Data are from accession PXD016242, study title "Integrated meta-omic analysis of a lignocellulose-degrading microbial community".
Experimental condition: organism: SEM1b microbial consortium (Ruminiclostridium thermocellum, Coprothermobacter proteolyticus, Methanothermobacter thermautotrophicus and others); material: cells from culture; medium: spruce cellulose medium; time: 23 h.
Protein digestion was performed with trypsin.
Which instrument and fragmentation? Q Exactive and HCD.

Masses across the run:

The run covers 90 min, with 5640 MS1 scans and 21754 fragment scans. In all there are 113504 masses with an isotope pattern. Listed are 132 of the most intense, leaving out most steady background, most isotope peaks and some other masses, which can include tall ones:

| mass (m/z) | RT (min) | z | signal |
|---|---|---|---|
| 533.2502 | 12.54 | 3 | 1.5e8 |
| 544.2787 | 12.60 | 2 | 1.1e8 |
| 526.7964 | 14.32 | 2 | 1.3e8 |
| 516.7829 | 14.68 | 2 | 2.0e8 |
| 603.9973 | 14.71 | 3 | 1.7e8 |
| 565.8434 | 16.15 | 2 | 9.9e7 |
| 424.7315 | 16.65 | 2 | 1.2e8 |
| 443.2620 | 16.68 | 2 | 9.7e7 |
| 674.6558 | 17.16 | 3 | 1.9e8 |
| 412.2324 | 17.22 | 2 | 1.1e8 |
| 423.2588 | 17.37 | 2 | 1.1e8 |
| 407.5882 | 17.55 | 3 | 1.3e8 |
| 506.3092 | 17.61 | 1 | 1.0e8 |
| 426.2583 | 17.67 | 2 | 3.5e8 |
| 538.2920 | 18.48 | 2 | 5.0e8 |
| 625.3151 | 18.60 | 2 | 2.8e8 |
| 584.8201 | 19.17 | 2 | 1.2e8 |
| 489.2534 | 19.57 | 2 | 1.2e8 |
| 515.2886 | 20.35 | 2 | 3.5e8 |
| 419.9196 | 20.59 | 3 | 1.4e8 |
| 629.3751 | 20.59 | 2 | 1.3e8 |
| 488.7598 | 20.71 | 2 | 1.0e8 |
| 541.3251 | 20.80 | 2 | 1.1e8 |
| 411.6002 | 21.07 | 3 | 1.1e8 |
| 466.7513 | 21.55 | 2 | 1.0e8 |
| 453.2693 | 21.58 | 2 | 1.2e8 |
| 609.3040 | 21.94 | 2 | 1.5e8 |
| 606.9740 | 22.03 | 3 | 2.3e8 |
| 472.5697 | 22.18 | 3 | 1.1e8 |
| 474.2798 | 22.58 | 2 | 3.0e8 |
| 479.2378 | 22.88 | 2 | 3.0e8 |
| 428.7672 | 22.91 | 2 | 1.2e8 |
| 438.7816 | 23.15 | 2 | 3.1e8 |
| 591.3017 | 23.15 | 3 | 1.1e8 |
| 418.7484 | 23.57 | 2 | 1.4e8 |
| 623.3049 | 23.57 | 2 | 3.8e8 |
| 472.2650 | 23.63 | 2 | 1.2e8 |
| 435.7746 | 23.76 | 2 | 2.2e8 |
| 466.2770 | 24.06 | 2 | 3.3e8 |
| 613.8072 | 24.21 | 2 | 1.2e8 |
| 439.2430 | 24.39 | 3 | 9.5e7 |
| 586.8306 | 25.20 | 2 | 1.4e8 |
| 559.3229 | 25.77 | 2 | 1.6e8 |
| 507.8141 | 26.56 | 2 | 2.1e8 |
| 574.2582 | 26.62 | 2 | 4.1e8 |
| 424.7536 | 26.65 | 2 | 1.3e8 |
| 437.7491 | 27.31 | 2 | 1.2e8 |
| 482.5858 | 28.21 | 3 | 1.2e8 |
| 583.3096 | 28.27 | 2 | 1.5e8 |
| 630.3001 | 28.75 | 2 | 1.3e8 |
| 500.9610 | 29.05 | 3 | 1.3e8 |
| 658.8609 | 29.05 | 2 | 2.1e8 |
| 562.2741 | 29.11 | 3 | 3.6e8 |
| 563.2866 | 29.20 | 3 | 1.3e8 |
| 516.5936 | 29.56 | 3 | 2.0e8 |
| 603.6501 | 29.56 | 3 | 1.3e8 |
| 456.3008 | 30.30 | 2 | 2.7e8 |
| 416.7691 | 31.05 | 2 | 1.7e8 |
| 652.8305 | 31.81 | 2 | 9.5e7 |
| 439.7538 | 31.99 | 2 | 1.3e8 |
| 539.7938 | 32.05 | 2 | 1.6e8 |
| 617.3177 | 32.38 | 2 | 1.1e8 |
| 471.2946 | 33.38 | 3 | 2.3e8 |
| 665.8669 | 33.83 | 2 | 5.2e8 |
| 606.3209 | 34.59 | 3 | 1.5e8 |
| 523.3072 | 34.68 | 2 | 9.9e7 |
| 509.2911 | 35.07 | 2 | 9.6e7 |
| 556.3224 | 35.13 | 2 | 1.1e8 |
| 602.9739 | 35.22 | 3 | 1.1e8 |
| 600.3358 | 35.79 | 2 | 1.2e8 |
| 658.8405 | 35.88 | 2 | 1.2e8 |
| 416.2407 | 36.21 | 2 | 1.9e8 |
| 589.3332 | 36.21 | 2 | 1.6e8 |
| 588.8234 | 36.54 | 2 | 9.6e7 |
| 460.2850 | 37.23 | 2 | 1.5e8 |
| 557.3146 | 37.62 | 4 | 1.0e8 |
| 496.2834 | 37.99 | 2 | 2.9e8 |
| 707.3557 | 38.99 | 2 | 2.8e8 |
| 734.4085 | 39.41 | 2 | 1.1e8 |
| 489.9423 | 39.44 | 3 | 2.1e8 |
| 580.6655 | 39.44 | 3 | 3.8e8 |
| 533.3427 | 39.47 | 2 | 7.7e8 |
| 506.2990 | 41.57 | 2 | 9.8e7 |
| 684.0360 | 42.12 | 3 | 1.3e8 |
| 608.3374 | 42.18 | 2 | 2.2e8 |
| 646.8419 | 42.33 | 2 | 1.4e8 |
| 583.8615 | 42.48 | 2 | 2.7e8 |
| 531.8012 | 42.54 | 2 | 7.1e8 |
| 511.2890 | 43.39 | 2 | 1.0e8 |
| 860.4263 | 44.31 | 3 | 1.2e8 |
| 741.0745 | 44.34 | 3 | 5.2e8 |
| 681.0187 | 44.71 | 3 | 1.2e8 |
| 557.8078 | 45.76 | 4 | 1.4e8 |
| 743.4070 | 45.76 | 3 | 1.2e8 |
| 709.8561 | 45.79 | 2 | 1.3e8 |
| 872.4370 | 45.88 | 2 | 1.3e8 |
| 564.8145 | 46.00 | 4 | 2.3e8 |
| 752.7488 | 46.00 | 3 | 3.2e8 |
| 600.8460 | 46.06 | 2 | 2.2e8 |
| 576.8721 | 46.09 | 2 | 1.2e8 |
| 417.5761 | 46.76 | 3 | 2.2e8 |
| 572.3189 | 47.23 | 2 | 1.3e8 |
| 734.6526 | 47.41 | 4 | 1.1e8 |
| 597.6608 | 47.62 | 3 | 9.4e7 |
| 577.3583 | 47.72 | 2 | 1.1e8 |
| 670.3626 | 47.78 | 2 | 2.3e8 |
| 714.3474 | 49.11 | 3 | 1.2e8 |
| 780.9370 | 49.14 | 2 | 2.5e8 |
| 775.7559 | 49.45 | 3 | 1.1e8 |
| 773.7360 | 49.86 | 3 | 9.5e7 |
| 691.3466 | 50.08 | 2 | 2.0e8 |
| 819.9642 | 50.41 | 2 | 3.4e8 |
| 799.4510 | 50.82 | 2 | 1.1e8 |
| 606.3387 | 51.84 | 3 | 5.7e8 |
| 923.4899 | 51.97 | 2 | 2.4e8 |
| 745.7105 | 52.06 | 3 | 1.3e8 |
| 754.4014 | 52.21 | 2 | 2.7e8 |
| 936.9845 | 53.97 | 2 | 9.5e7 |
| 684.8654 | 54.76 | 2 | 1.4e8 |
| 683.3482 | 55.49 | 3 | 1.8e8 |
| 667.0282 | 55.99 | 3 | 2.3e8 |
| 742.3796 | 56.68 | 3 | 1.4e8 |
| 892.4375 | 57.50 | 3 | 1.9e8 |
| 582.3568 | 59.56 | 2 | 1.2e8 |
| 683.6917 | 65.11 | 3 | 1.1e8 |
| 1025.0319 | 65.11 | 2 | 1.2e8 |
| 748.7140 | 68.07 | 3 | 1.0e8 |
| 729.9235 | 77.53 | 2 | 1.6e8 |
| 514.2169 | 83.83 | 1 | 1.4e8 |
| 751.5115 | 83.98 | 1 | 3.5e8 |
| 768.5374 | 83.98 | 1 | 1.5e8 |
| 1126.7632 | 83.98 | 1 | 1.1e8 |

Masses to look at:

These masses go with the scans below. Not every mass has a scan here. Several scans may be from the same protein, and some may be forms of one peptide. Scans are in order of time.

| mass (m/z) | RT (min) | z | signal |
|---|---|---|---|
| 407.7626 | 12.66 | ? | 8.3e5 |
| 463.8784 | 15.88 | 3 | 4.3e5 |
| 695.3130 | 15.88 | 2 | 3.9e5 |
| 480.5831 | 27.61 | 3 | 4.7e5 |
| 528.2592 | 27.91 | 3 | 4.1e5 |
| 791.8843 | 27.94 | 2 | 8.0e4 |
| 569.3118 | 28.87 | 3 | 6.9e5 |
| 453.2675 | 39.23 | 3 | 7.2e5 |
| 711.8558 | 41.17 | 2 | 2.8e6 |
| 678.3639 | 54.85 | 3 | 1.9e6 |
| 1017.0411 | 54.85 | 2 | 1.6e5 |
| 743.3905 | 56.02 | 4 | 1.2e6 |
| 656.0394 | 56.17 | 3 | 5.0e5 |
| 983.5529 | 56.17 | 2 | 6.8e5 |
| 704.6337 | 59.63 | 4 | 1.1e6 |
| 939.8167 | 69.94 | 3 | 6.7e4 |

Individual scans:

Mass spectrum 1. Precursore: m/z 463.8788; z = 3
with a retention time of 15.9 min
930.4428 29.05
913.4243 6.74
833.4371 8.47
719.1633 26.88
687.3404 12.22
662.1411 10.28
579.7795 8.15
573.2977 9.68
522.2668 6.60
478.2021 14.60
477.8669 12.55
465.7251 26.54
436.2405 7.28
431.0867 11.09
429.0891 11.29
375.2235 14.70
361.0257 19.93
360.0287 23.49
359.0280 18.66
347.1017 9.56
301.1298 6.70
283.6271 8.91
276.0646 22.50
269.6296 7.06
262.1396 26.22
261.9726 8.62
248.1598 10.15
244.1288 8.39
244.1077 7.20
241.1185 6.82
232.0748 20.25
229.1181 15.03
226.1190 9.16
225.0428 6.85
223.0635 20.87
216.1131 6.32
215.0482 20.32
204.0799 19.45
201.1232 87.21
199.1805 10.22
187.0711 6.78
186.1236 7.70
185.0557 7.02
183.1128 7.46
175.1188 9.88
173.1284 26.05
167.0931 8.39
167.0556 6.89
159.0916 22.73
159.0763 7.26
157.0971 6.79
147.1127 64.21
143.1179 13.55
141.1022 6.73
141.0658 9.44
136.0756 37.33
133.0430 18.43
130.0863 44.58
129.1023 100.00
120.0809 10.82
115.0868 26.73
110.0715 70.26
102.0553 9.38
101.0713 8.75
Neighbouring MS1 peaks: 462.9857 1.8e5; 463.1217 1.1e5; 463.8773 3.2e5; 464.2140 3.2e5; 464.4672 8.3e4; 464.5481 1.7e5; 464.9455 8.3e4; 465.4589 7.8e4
Ion assignments: 147.1127 y1 +K, 248.1598 y2 +T, 436.2405 y4 +ST, 573.2977 y5 +H, 687.3404 y6 +N, 930.4428 y8 +GW, 465.7251 y8^2+, 522.2668 y9^2+ +I, 579.7795 y10^2+ +D, 232.0748 b2 +AC(cam), 347.1017 b3 +D, 129.1023 y1-H2O, 130.0863 y1-NH3, 913.4243 y8-NH3, 204.0799 a2, 110.0715 imm H, 133.0430 imm C(cam), 159.0916 imm W
Best candidate: AC(cam)DIGWNHSTTK
Posterior probability: 0.99
Source protein: DUF1911 domain-containing protein (Cthe_2018, A3DH01, Acetivibrio thermocellus)

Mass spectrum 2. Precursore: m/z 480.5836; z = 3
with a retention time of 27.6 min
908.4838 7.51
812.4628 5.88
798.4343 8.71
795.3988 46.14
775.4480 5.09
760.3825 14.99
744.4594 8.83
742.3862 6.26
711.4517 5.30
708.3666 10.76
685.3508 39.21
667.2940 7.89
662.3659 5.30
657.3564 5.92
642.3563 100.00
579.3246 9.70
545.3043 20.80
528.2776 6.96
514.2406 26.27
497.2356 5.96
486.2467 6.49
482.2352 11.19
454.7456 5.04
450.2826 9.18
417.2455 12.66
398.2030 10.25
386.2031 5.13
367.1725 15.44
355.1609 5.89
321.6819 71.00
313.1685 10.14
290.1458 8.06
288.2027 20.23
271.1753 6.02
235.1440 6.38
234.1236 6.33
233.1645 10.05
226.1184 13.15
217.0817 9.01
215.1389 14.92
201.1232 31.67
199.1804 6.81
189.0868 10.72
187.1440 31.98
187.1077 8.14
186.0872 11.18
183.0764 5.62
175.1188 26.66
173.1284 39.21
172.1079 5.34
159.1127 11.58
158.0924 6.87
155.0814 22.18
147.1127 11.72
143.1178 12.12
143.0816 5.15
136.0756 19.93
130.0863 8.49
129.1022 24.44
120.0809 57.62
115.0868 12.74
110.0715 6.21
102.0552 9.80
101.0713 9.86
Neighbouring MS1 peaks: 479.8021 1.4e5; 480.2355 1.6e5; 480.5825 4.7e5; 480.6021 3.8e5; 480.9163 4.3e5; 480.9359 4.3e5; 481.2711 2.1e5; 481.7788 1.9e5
Ion assignments: 147.1127 y1 +K, 450.2826 y3 +FR, 579.3246 y4 +E, 708.3666 y5 +E, 795.3988 y6 +S, 398.2030 y6^2+, 908.4838 y7 +L, 454.7456 y7^2+, 528.2776 y8^2+ +F, 129.1022 y1-H2O, 130.0863 y1-NH3, 183.0764 b2-NH3, 367.1725 b4-H2O, 514.2406 b5-H2O, 101.0713 a1, 172.1079 a2, 102.0552 imm E, 120.0809 imm F
Best candidate: QAANFLSEEFRK
Posterior probability: 0.99
Source protein: DNA-directed RNA polymerase subunit alpha (COPRO5265_0985, B5Y960, Coprothermobacter proteolyticus)

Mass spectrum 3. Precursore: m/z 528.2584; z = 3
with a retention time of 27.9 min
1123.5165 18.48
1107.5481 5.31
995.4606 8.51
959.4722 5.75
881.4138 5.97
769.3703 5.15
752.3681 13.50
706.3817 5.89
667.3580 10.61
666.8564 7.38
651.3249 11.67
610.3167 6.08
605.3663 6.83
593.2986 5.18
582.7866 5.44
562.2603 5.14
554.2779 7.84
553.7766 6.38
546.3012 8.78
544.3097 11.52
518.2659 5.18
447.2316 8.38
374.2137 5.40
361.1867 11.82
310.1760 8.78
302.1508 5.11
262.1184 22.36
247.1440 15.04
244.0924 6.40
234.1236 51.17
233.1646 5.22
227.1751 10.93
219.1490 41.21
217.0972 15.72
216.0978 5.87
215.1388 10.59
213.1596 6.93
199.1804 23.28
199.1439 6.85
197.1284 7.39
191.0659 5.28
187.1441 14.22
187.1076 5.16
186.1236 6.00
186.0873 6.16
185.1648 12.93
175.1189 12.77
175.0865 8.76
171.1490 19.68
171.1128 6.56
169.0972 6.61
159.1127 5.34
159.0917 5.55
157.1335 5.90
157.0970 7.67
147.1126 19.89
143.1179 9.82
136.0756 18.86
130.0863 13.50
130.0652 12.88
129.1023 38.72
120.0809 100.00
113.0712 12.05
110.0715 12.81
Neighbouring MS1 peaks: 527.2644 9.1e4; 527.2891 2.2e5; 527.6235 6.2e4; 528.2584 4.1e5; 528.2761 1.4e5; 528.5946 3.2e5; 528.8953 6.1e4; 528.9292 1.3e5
Ion assignments: 147.1126 y1 +K, 310.1760 y2 +Y, 447.2316 y3 +H, 651.3249 y5 +GF, 752.3681 y6 +T, 881.4138 y7 +E, 995.4606 y8 +N, 1123.5165 y10 +GA, 562.2603 y10^2+, 262.1184 b2 +NF, 361.1867 b3 +V, 129.1023 y1-H2O, 130.0863 y1-NH3, 234.1236 a2, 157.0970 internal VG, 171.1490 internal VV-CO, 186.0873 internal AN, 199.1439 internal VV, 216.0978 internal NE-CO, 219.1490 internal FV-CO, 244.0924 internal NE, 247.1440 internal FV, 110.0715 imm H, 120.0809 imm F, 136.0756 imm Y
Best candidate: NFVVGANETGFHYK
Posterior probability: 0.90
Source protein: Proline--tRNA ligase (proS, A3DJL6, Acetivibrio thermocellus)

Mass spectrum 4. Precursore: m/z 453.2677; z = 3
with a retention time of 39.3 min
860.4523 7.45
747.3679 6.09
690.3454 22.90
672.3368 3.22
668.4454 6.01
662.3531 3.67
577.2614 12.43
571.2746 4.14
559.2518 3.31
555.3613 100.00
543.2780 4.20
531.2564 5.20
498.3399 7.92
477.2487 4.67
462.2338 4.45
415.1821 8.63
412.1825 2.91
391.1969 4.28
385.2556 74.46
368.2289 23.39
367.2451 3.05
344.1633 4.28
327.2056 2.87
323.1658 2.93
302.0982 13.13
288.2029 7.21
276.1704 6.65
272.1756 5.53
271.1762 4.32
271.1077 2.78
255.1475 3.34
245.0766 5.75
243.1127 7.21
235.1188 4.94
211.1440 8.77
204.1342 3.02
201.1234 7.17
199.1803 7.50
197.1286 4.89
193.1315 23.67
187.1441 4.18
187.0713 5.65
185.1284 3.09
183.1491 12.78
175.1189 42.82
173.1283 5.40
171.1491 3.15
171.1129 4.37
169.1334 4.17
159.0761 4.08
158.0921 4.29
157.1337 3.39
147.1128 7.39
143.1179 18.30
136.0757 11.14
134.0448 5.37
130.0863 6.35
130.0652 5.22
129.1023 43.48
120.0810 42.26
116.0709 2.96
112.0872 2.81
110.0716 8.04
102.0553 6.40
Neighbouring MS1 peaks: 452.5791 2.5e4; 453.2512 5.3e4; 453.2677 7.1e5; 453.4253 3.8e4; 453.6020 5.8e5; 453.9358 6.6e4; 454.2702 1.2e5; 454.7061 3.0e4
Ion assignments: 175.1189 y1 +R, 288.2029 y2 +I, 385.2556 y3 +P, 193.1315 y3^2+, 498.3399 y4 +I, 555.3613 y5 +G, 668.4454 y6 +I, 276.1704 b2 +FK, 391.1969 b3 +D, 462.2338 b4 +A, 577.2614 b5 +D, 690.3454 b6 +L, 860.4523 b8 +IG, 158.0921 y1-NH3, 271.1762 y2-NH3, 367.2451 y3-H2O, 368.2289 y3-NH3, 559.2518 b5-H2O, 672.3368 b6-H2O, 662.3531 a6, 143.1179 internal IG-CO, 159.0761 internal DA-CO, 171.1129 internal IG, 183.1491 internal IP-CO, 187.0713 internal DA, 211.1440 internal IP, 302.0982 internal DAD, 415.1821 internal DADL, 112.0872 imm R-NH3, 120.0810 imm F
Best candidate: FKDADLIGIPIR
Posterior probability: 0.98
Source protein: Proline--tRNA ligase (proS, A3DJL6, Acetivibrio thermocellus)

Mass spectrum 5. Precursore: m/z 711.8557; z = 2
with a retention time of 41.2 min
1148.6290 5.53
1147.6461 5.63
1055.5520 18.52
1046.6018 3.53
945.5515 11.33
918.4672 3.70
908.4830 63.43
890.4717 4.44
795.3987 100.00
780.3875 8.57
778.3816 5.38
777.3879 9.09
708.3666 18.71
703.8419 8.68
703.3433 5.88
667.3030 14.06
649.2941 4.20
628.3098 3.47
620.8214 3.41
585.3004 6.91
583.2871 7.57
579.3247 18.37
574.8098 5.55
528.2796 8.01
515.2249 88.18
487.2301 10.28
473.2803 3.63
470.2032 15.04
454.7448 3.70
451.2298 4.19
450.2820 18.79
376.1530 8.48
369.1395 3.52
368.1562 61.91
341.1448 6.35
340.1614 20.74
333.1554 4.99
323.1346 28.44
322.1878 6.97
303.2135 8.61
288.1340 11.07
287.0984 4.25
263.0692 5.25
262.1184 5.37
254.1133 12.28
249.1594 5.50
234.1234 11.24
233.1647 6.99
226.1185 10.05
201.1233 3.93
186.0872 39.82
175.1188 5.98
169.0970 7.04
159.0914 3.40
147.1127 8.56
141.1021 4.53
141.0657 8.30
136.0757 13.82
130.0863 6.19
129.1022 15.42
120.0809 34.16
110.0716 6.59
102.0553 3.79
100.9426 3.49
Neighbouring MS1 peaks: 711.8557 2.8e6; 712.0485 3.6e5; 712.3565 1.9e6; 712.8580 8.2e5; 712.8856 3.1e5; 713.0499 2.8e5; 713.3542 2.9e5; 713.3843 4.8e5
Relative to scan 2, the neutral mass is about 17.03 Da lighter. Recurring here: that scan's y1, y3, y4, y5, y6, y7, y7^2+ and y8^2+.
Ion assignments: 147.1127 y1 +K, 303.2135 y2 +R, 450.2820 y3 +F, 579.3247 y4 +E, 708.3666 y5 +E, 795.3987 y6 +S, 908.4830 y7 +L, 454.7448 y7^2+, 1055.5520 y8 +F, 528.2796 y8^2+, 585.3004 y9^2+ +N, 620.8214 y10^2+ +A, 254.1133 b3 +(pyro)-QAA, 368.1562 b4 +N, 515.2249 b5 +F, 628.3098 b6 +L, 129.1022 y1-H2O, 130.0863 y1-NH3, 777.3879 y6-H2O, 890.4717 y7-H2O, 226.1185 a3, 340.1614 a4, 487.2301 a5, 703.3433 parent-NH3^2+, 186.0872 internal AN, 201.1233 internal LS, 234.1234 internal NF-CO, 262.1184 internal NF, 333.1554 internal ANF, 102.0553 imm E, 120.0809 imm F, 703.8419 parent-NH3^2+ isotope
Best candidate: (pyro)-QAANFLSEEFRK
Posterior probability: 0.99
Source protein: DNA-directed RNA polymerase subunit alpha (COPRO5265_0985, B5Y960, Coprothermobacter proteolyticus)

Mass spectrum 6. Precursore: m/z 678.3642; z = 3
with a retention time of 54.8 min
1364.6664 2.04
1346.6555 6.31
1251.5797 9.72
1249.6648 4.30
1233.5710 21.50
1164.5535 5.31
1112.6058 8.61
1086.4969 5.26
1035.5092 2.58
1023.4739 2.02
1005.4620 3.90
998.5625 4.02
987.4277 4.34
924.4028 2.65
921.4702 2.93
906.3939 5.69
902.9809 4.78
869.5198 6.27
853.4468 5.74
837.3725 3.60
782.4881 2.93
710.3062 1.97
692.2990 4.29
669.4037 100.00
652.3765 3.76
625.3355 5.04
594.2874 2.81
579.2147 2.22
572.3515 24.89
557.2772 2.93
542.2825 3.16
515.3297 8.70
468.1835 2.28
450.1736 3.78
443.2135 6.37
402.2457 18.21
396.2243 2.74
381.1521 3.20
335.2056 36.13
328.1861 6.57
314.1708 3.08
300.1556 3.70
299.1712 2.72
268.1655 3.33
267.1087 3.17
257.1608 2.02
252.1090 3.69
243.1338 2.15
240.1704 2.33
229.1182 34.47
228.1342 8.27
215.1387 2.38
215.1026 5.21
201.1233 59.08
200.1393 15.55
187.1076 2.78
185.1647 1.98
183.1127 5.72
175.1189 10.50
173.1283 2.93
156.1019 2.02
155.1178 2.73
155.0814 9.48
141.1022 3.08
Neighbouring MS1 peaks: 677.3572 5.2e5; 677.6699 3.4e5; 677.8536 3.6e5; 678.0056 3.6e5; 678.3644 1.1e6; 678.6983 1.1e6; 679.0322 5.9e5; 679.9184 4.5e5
Ion assignments: 175.1189 y1 +R, 402.2457 y4 +GAV, 515.3297 y5 +I, 572.3515 y6 +G, 669.4037 y7 +P, 335.2056 y7^2+, 782.4881 y8 +I, 869.5198 y9 +S, 998.5625 y10 +E, 1112.6058 y11 +N, 1249.6648 y12 +H, 625.3355 y12^2+, 853.4468 y16^2+, 902.9809 y17^2+ +V, 229.1182 b2 +DL, 328.1861 b3 +V, 443.2135 b4 +D, 542.2825 b5 +V, 921.4702 b8 +LEH, 1035.5092 b9 +N, 1164.5535 b10 +E, 1251.5797 b11 +S, 1364.6664 b12 +I, 257.1608 y2-NH3, 652.3765 y7-NH3, 1233.5710 b11-H2O, 1346.6555 b12-H2O, 201.1233 a2, 155.0814 internal PG, 187.1076 internal VD-CO, 215.1026 internal VD, 215.1387 internal LE-CO, 228.1342 internal GIG, 243.1338 internal LE, 252.1090 internal HN, 267.1087 internal EH, 268.1655 internal IPG, 299.1712 internal GIGA, 314.1708 internal VDV, 381.1521 internal EHN, 396.2243 internal PGIGA, 468.1835 internal HNES
Best candidate: DLVDVLEHNESIPGIGAVR
Posterior probability: 0.99
Source protein: DNA-directed RNA polymerase subunit alpha (COPRO5265_0985, B5Y960, Coprothermobacter proteolyticus)

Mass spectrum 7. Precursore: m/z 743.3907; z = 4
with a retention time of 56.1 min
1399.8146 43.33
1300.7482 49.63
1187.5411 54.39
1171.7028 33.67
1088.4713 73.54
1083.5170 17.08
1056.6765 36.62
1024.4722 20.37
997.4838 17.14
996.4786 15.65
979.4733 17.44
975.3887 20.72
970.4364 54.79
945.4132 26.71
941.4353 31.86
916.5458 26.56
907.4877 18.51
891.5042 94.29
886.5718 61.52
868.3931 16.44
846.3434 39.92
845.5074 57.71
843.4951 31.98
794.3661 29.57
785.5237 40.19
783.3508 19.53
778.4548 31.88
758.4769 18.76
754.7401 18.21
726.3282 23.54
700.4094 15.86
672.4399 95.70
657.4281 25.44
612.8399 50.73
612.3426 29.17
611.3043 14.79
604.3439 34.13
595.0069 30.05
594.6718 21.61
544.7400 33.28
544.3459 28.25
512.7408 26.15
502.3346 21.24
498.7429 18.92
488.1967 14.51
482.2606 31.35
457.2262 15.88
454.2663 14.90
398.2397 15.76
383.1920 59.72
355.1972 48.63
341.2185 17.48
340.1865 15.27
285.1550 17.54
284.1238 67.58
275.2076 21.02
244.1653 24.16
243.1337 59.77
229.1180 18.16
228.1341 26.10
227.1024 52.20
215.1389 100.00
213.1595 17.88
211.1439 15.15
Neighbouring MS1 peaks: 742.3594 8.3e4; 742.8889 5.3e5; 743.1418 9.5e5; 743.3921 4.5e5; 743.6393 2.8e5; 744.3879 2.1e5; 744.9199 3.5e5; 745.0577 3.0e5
Ion assignments: 275.2076 y2 +KK, 502.3346 y4 +NL, 672.4399 y6 +GL, 785.5237 y7 +I, 886.5718 y8 +T, 1056.6765 y10 +GL, 1171.7028 y11 +D, 1300.7482 y12 +E, 1399.8146 y13 +V, 700.4094 y13^2+, 778.4548 y15^2+ +GV, 891.5042 y17^2+ +PE, 594.6718 y17^3+, 243.1337 b2 +LE, 794.3661 b7, 941.4353 b8 +F, 1088.4713 b9 +M(ox), 544.7400 b9^2+, 1187.5411 b10 +V, 1024.4722 b9-CH4SO, 215.1389 a2, 227.1024 internal PE, 228.1341 internal LN, 229.1180 internal LD, 284.1238 internal PEG, 285.1550 internal GLN, 341.2185 internal LNL, 383.1920 internal VPEG, 398.2397 internal IGLN, 482.2606 internal PEGVV, 611.3043 internal PEGVVE, 595.0069 y17^3+ isotope
Best candidate: LEGLDHEFM(ox)VPEGVVEDGLTIGLNLKK isolated at M+2
Posterior probability: 0.99
Source protein: DNA-directed RNA polymerase subunit alpha (COPRO5265_0985, B5Y960, Coprothermobacter proteolyticus)

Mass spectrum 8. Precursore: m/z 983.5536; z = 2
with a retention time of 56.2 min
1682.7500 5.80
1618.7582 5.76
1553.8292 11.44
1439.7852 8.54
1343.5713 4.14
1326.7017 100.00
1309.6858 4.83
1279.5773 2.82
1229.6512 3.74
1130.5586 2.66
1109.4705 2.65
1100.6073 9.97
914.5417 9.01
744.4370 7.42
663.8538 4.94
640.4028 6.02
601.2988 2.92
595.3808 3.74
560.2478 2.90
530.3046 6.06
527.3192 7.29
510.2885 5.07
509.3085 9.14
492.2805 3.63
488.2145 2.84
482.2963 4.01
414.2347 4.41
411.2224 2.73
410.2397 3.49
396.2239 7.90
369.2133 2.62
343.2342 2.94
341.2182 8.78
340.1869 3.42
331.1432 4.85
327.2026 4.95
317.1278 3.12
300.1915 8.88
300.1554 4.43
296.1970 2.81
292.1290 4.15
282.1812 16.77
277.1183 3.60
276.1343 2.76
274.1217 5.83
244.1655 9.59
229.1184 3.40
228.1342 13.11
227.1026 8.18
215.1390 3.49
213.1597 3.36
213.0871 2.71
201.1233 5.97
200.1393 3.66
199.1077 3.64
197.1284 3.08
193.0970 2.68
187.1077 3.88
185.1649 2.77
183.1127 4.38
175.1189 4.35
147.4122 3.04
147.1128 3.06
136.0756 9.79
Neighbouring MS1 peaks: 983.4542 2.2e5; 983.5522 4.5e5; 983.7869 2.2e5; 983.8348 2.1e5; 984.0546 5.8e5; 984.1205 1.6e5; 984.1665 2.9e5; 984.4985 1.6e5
Ion assignments: 175.1189 y1 +R, 530.3046 y5, 744.4370 y7 +TL, 914.5417 y9 +GI, 1100.6073 y11 +GE, 1229.6512 y12 +E, 1326.7017 y13 +P, 663.8538 y13^2+, 1439.7852 y14 +L, 1553.8292 y15 +N, 201.1233 b2 +LS, 300.1915 b3 +V, 527.3192 b5 +LN, 640.4028 b6 +L, 1309.6858 y13-NH3, 183.1127 b2-H2O, 282.1812 b3-H2O, 509.3085 b5-H2O, 510.2885 b5-NH3, 185.1649 internal VL-CO, 187.1077 internal SV, 197.1284 internal IT-H2O, 199.1077 internal PE-CO, 200.1393 internal LN-CO, 213.1597 internal VL, 215.1390 internal IT, 227.1026 internal PE, 228.1342 internal LN, 300.1554 internal EGI, 327.2026 internal VLN, 340.1869 internal LPE, 341.2182 internal LNL, 414.2347 internal SVLN
Best candidate: LSVLNLPEGEGITLGNALR
Posterior probability: 0.99
Source protein: DNA-directed RNA polymerase subunit alpha (COPRO5265_0985, B5Y960, Coprothermobacter proteolyticus)

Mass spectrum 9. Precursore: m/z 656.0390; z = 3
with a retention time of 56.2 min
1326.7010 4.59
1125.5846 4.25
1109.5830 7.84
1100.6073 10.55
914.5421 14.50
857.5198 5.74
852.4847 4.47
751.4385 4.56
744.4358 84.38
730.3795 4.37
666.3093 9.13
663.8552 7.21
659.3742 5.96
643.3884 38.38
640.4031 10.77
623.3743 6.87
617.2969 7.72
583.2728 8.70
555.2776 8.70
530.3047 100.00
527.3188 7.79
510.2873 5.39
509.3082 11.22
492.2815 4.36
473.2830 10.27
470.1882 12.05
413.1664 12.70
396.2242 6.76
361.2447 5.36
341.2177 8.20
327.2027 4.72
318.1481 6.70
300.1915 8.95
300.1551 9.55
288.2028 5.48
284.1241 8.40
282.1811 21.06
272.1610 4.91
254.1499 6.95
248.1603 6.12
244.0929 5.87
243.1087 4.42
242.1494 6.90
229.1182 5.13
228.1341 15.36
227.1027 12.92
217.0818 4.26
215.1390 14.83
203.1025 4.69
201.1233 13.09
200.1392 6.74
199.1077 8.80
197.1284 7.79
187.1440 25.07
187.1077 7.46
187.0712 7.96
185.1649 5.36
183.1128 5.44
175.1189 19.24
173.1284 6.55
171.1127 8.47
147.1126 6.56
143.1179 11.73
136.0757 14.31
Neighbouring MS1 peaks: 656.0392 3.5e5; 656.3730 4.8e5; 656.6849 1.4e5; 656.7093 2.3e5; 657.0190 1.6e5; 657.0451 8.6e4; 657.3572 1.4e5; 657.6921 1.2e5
The same neutral mass as scan 8, at another charge and at about the same time. Recurring here: that scan's b6, y1, y5, y7, y9, y11, y13 and y13^2+.
Ion assignments: 175.1189 y1 +R, 288.2028 y2 +L, 473.2830 y4 +NA, 530.3047 y5 +G, 643.3884 y6 +L, 744.4358 y7 +T, 857.5198 y8 +I, 914.5421 y9 +G, 1100.6073 y11 +GE, 1326.7010 y13 +PE, 663.8552 y13^2+, 201.1233 b2 +LS, 300.1915 b3 +V, 527.3188 b5 +LN, 640.4031 b6 +L, 1109.5830 b11, 183.1128 b2-H2O, 282.1811 b3-H2O, 509.3082 b5-H2O, 510.2873 b5-NH3, 623.3743 b6-NH3, 173.1284 a2, 143.1179 internal GI-CO, 171.1127 internal GI, 187.0712 internal EG, 187.1077 internal SV, 187.1440 internal IT-CO, 197.1284 internal IT-H2O, 199.1077 internal PE-CO, 200.1392 internal LN-CO, 215.1390 internal IT, 227.1027 internal PE, 228.1341 internal LN, 243.1087 internal GNA, 244.0929 internal GEG, 254.1499 internal GIT-H2O, 272.1610 internal GIT, 284.1241 internal PEG, 300.1551 internal EGI, 327.2027 internal VLN, 341.2177 internal LNL, 413.1664 internal PEGE, 470.1882 internal PEGEG, 583.2728 internal PEGEGI
Best candidate: LSVLNLPEGEGITLGNALR
Posterior probability: 0.99
Source protein: DNA-directed RNA polymerase subunit alpha (COPRO5265_0985, B5Y960, Coprothermobacter proteolyticus)

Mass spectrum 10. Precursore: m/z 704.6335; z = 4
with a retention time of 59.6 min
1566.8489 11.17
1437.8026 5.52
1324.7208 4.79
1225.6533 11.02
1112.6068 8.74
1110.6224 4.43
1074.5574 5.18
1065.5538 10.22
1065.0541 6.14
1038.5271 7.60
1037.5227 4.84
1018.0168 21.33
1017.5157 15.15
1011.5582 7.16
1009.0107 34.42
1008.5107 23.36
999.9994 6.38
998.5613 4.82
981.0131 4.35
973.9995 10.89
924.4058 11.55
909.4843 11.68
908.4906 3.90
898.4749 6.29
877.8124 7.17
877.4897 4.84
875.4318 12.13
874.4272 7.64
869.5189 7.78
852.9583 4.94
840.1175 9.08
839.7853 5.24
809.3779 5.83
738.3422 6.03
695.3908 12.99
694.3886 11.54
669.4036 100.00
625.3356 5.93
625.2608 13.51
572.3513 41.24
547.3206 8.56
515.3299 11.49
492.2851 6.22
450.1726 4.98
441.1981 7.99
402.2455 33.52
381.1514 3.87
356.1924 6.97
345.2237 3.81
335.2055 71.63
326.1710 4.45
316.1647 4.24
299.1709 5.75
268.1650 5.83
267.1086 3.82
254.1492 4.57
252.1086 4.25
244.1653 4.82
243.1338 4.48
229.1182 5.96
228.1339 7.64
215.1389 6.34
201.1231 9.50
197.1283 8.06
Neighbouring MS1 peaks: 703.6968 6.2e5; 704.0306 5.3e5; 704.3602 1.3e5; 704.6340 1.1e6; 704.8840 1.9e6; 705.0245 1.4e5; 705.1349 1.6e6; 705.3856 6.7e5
Relative to scan 6, the neutral mass is about 782.43 Da heavier. Shared peaks include that scan's y5, y6, y7, y7^2+, y9, y10, y11 and y12^2+. Shifted by that mass: scan 6's b2 to 1011.5582 (b9 here), b3 to 1110.6224 (b10 here), b4 to 1225.6533 (b11 here), b5 to 1324.7208 (b12 here).
Ion assignments: 345.2237 y3 +AVR, 402.2455 y4 +G, 515.3299 y5 +I, 572.3513 y6 +G, 669.4036 y7 +P, 335.2055 y7^2+, 869.5189 y9 +SI, 998.5613 y10 +E, 1112.6068 y11 +N, 625.3356 y12^2+ +H, 839.7853 y23^3+, 299.1709 b3 +ANI, 898.4749 b8, 1011.5582 b9 +L, 1110.6224 b10 +V, 1225.6533 b11 +D, 1324.7208 b12 +V, 1437.8026 b13 +L, 1566.8489 b14 +E, 909.4843 b16^2+ +HN, 973.9995 b17^2+ +E, 1017.5157 b18^2+ +S, 1008.5107 b18-H2O^2+, 1009.0107 b18-NH3^2+, 1065.0541 b19-H2O^2+, 1065.5538 b19-NH3^2+, 197.1283 internal TI-H2O, 201.1231 internal SI, 215.1389 internal TI, 228.1339 internal NI, 229.1182 internal DL, 243.1338 internal LE, 252.1086 internal HN, 267.1086 internal EH, 268.1650 internal IPG, 381.1514 internal EHN, 840.1175 y23^3+ isotope, 1018.0168 b18^2+ isotope
Best candidate: ANINTIRDLVDVLEHNESIPGIGAVR
Posterior probability: 0.99
Source protein: DNA-directed RNA polymerase subunit alpha (COPRO5265_0985, B5Y960, Coprothermobacter proteolyticus)

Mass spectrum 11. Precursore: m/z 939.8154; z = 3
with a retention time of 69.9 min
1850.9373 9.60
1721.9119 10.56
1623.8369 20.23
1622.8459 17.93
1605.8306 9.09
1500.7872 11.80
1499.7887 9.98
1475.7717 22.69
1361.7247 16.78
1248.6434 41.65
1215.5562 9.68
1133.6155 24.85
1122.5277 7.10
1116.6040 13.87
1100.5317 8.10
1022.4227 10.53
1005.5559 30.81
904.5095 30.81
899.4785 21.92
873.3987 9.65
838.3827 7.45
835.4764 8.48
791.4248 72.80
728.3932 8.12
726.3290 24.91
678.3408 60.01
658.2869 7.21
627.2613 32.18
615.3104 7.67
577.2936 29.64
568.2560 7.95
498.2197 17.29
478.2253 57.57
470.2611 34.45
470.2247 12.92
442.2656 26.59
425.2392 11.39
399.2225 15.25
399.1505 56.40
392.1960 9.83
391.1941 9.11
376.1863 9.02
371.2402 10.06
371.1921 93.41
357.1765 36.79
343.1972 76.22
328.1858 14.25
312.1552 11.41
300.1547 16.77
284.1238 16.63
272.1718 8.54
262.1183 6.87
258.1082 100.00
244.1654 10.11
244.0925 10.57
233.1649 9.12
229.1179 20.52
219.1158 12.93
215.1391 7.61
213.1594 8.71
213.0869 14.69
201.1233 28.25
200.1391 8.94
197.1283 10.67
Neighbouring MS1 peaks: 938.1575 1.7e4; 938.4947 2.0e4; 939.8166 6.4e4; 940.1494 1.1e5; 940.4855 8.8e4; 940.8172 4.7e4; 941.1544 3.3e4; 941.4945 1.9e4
Ion assignments: 391.1941 y3 +TDR, 478.2253 y4 +S, 577.2936 y5 +V, 678.3408 y6 +T, 791.4248 y7 +L, 904.5095 y8 +I, 1005.5559 y9 +T, 1133.6155 y10 +Q, 1248.6434 y11 +D, 1361.7247 y12 +L, 1475.7717 y13 +N, 1622.8459 y14 +F, 1721.9119 y15 +V, 1850.9373 y16 +E, 258.1082 b3 +AAD, 371.1921 b4 +I, 470.2611 b5 +V, 343.1972 a4, 442.2656 a5, 197.1283 internal VP, 201.1233 internal TV, 213.0869 internal PD, 213.1594 internal IV, 215.1391 internal TI, 229.1179 internal DI, 244.0925 internal DQ, 262.1183 internal FN, 284.1238 internal PDA, 300.1547 internal ADI, 312.1552 internal VPD, 328.1858 internal DIV, 357.1765 internal LDQ, 376.1863 internal EVF, 399.1505 internal PDAD, 399.2225 internal ADIV, 425.2392 internal DIVP, 498.2197 internal PDADV, 627.2613 internal PDADVE, 1623.8369 y14 isotope
Best candidate: AADIVPDADVEVFNLDQTILTVSTDR
Posterior probability: 0.99
Source protein: DNA-directed RNA polymerase subunit alpha (COPRO5265_0985, B5Y960, Coprothermobacter proteolyticus)

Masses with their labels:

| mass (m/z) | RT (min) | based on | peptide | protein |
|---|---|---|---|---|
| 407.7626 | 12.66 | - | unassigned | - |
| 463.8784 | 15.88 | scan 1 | AC(cam)DIGWNHSTTK | DUF1911 domain-containing protein (A3DH01) |
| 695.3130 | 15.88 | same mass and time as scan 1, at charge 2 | AC(cam)DIGWNHSTTK | DUF1911 domain-containing protein (A3DH01) |
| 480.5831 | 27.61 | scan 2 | QAANFLSEEFRK | DNA-directed RNA polymerase subunit alpha (B5Y960) |
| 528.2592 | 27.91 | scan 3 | NFVVGANETGFHYK | proS |
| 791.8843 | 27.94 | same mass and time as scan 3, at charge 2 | NFVVGANETGFHYK | proS |
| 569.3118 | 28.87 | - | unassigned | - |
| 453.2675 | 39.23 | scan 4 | FKDADLIGIPIR | proS |
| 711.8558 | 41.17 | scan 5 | (pyro)-QAANFLSEEFRK | DNA-directed RNA polymerase subunit alpha (B5Y960) |
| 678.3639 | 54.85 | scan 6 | DLVDVLEHNESIPGIGAVR | DNA-directed RNA polymerase subunit alpha (B5Y960) |
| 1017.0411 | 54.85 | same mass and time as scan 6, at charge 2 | DLVDVLEHNESIPGIGAVR | DNA-directed RNA polymerase subunit alpha (B5Y960) |
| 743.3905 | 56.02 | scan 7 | LEGLDHEFM(ox)VPEGVVEDGLTIGLNLKK isolated at M+2 | DNA-directed RNA polymerase subunit alpha (B5Y960) |
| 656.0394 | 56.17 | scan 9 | LSVLNLPEGEGITLGNALR | DNA-directed RNA polymerase subunit alpha (B5Y960) |
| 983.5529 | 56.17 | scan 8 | LSVLNLPEGEGITLGNALR | DNA-directed RNA polymerase subunit alpha (B5Y960) |
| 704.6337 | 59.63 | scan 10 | ANINTIRDLVDVLEHNESIPGIGAVR | DNA-directed RNA polymerase subunit alpha (B5Y960) |
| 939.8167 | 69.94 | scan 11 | AADIVPDADVEVFNLDQTILTVSTDR | DNA-directed RNA polymerase subunit alpha (B5Y960) |

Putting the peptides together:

- Scans 2, 5, 6, 7, 8, 9, 10 and 11: 6 peptides of DNA-directed RNA polymerase subunit alpha (COPRO5265_0985, B5Y960, Coprothermobacter proteolyticus). These scans cover residues 27-45, 62-88, 113-138, 217-228 and 272-297 of its 319 residues.
- Scans 3 and 4: 2 peptides of Proline--tRNA ligase (proS, A3DJL6, Acetivibrio thermocellus). These scans cover residues 356-369 and 517-528 of its 572 residues.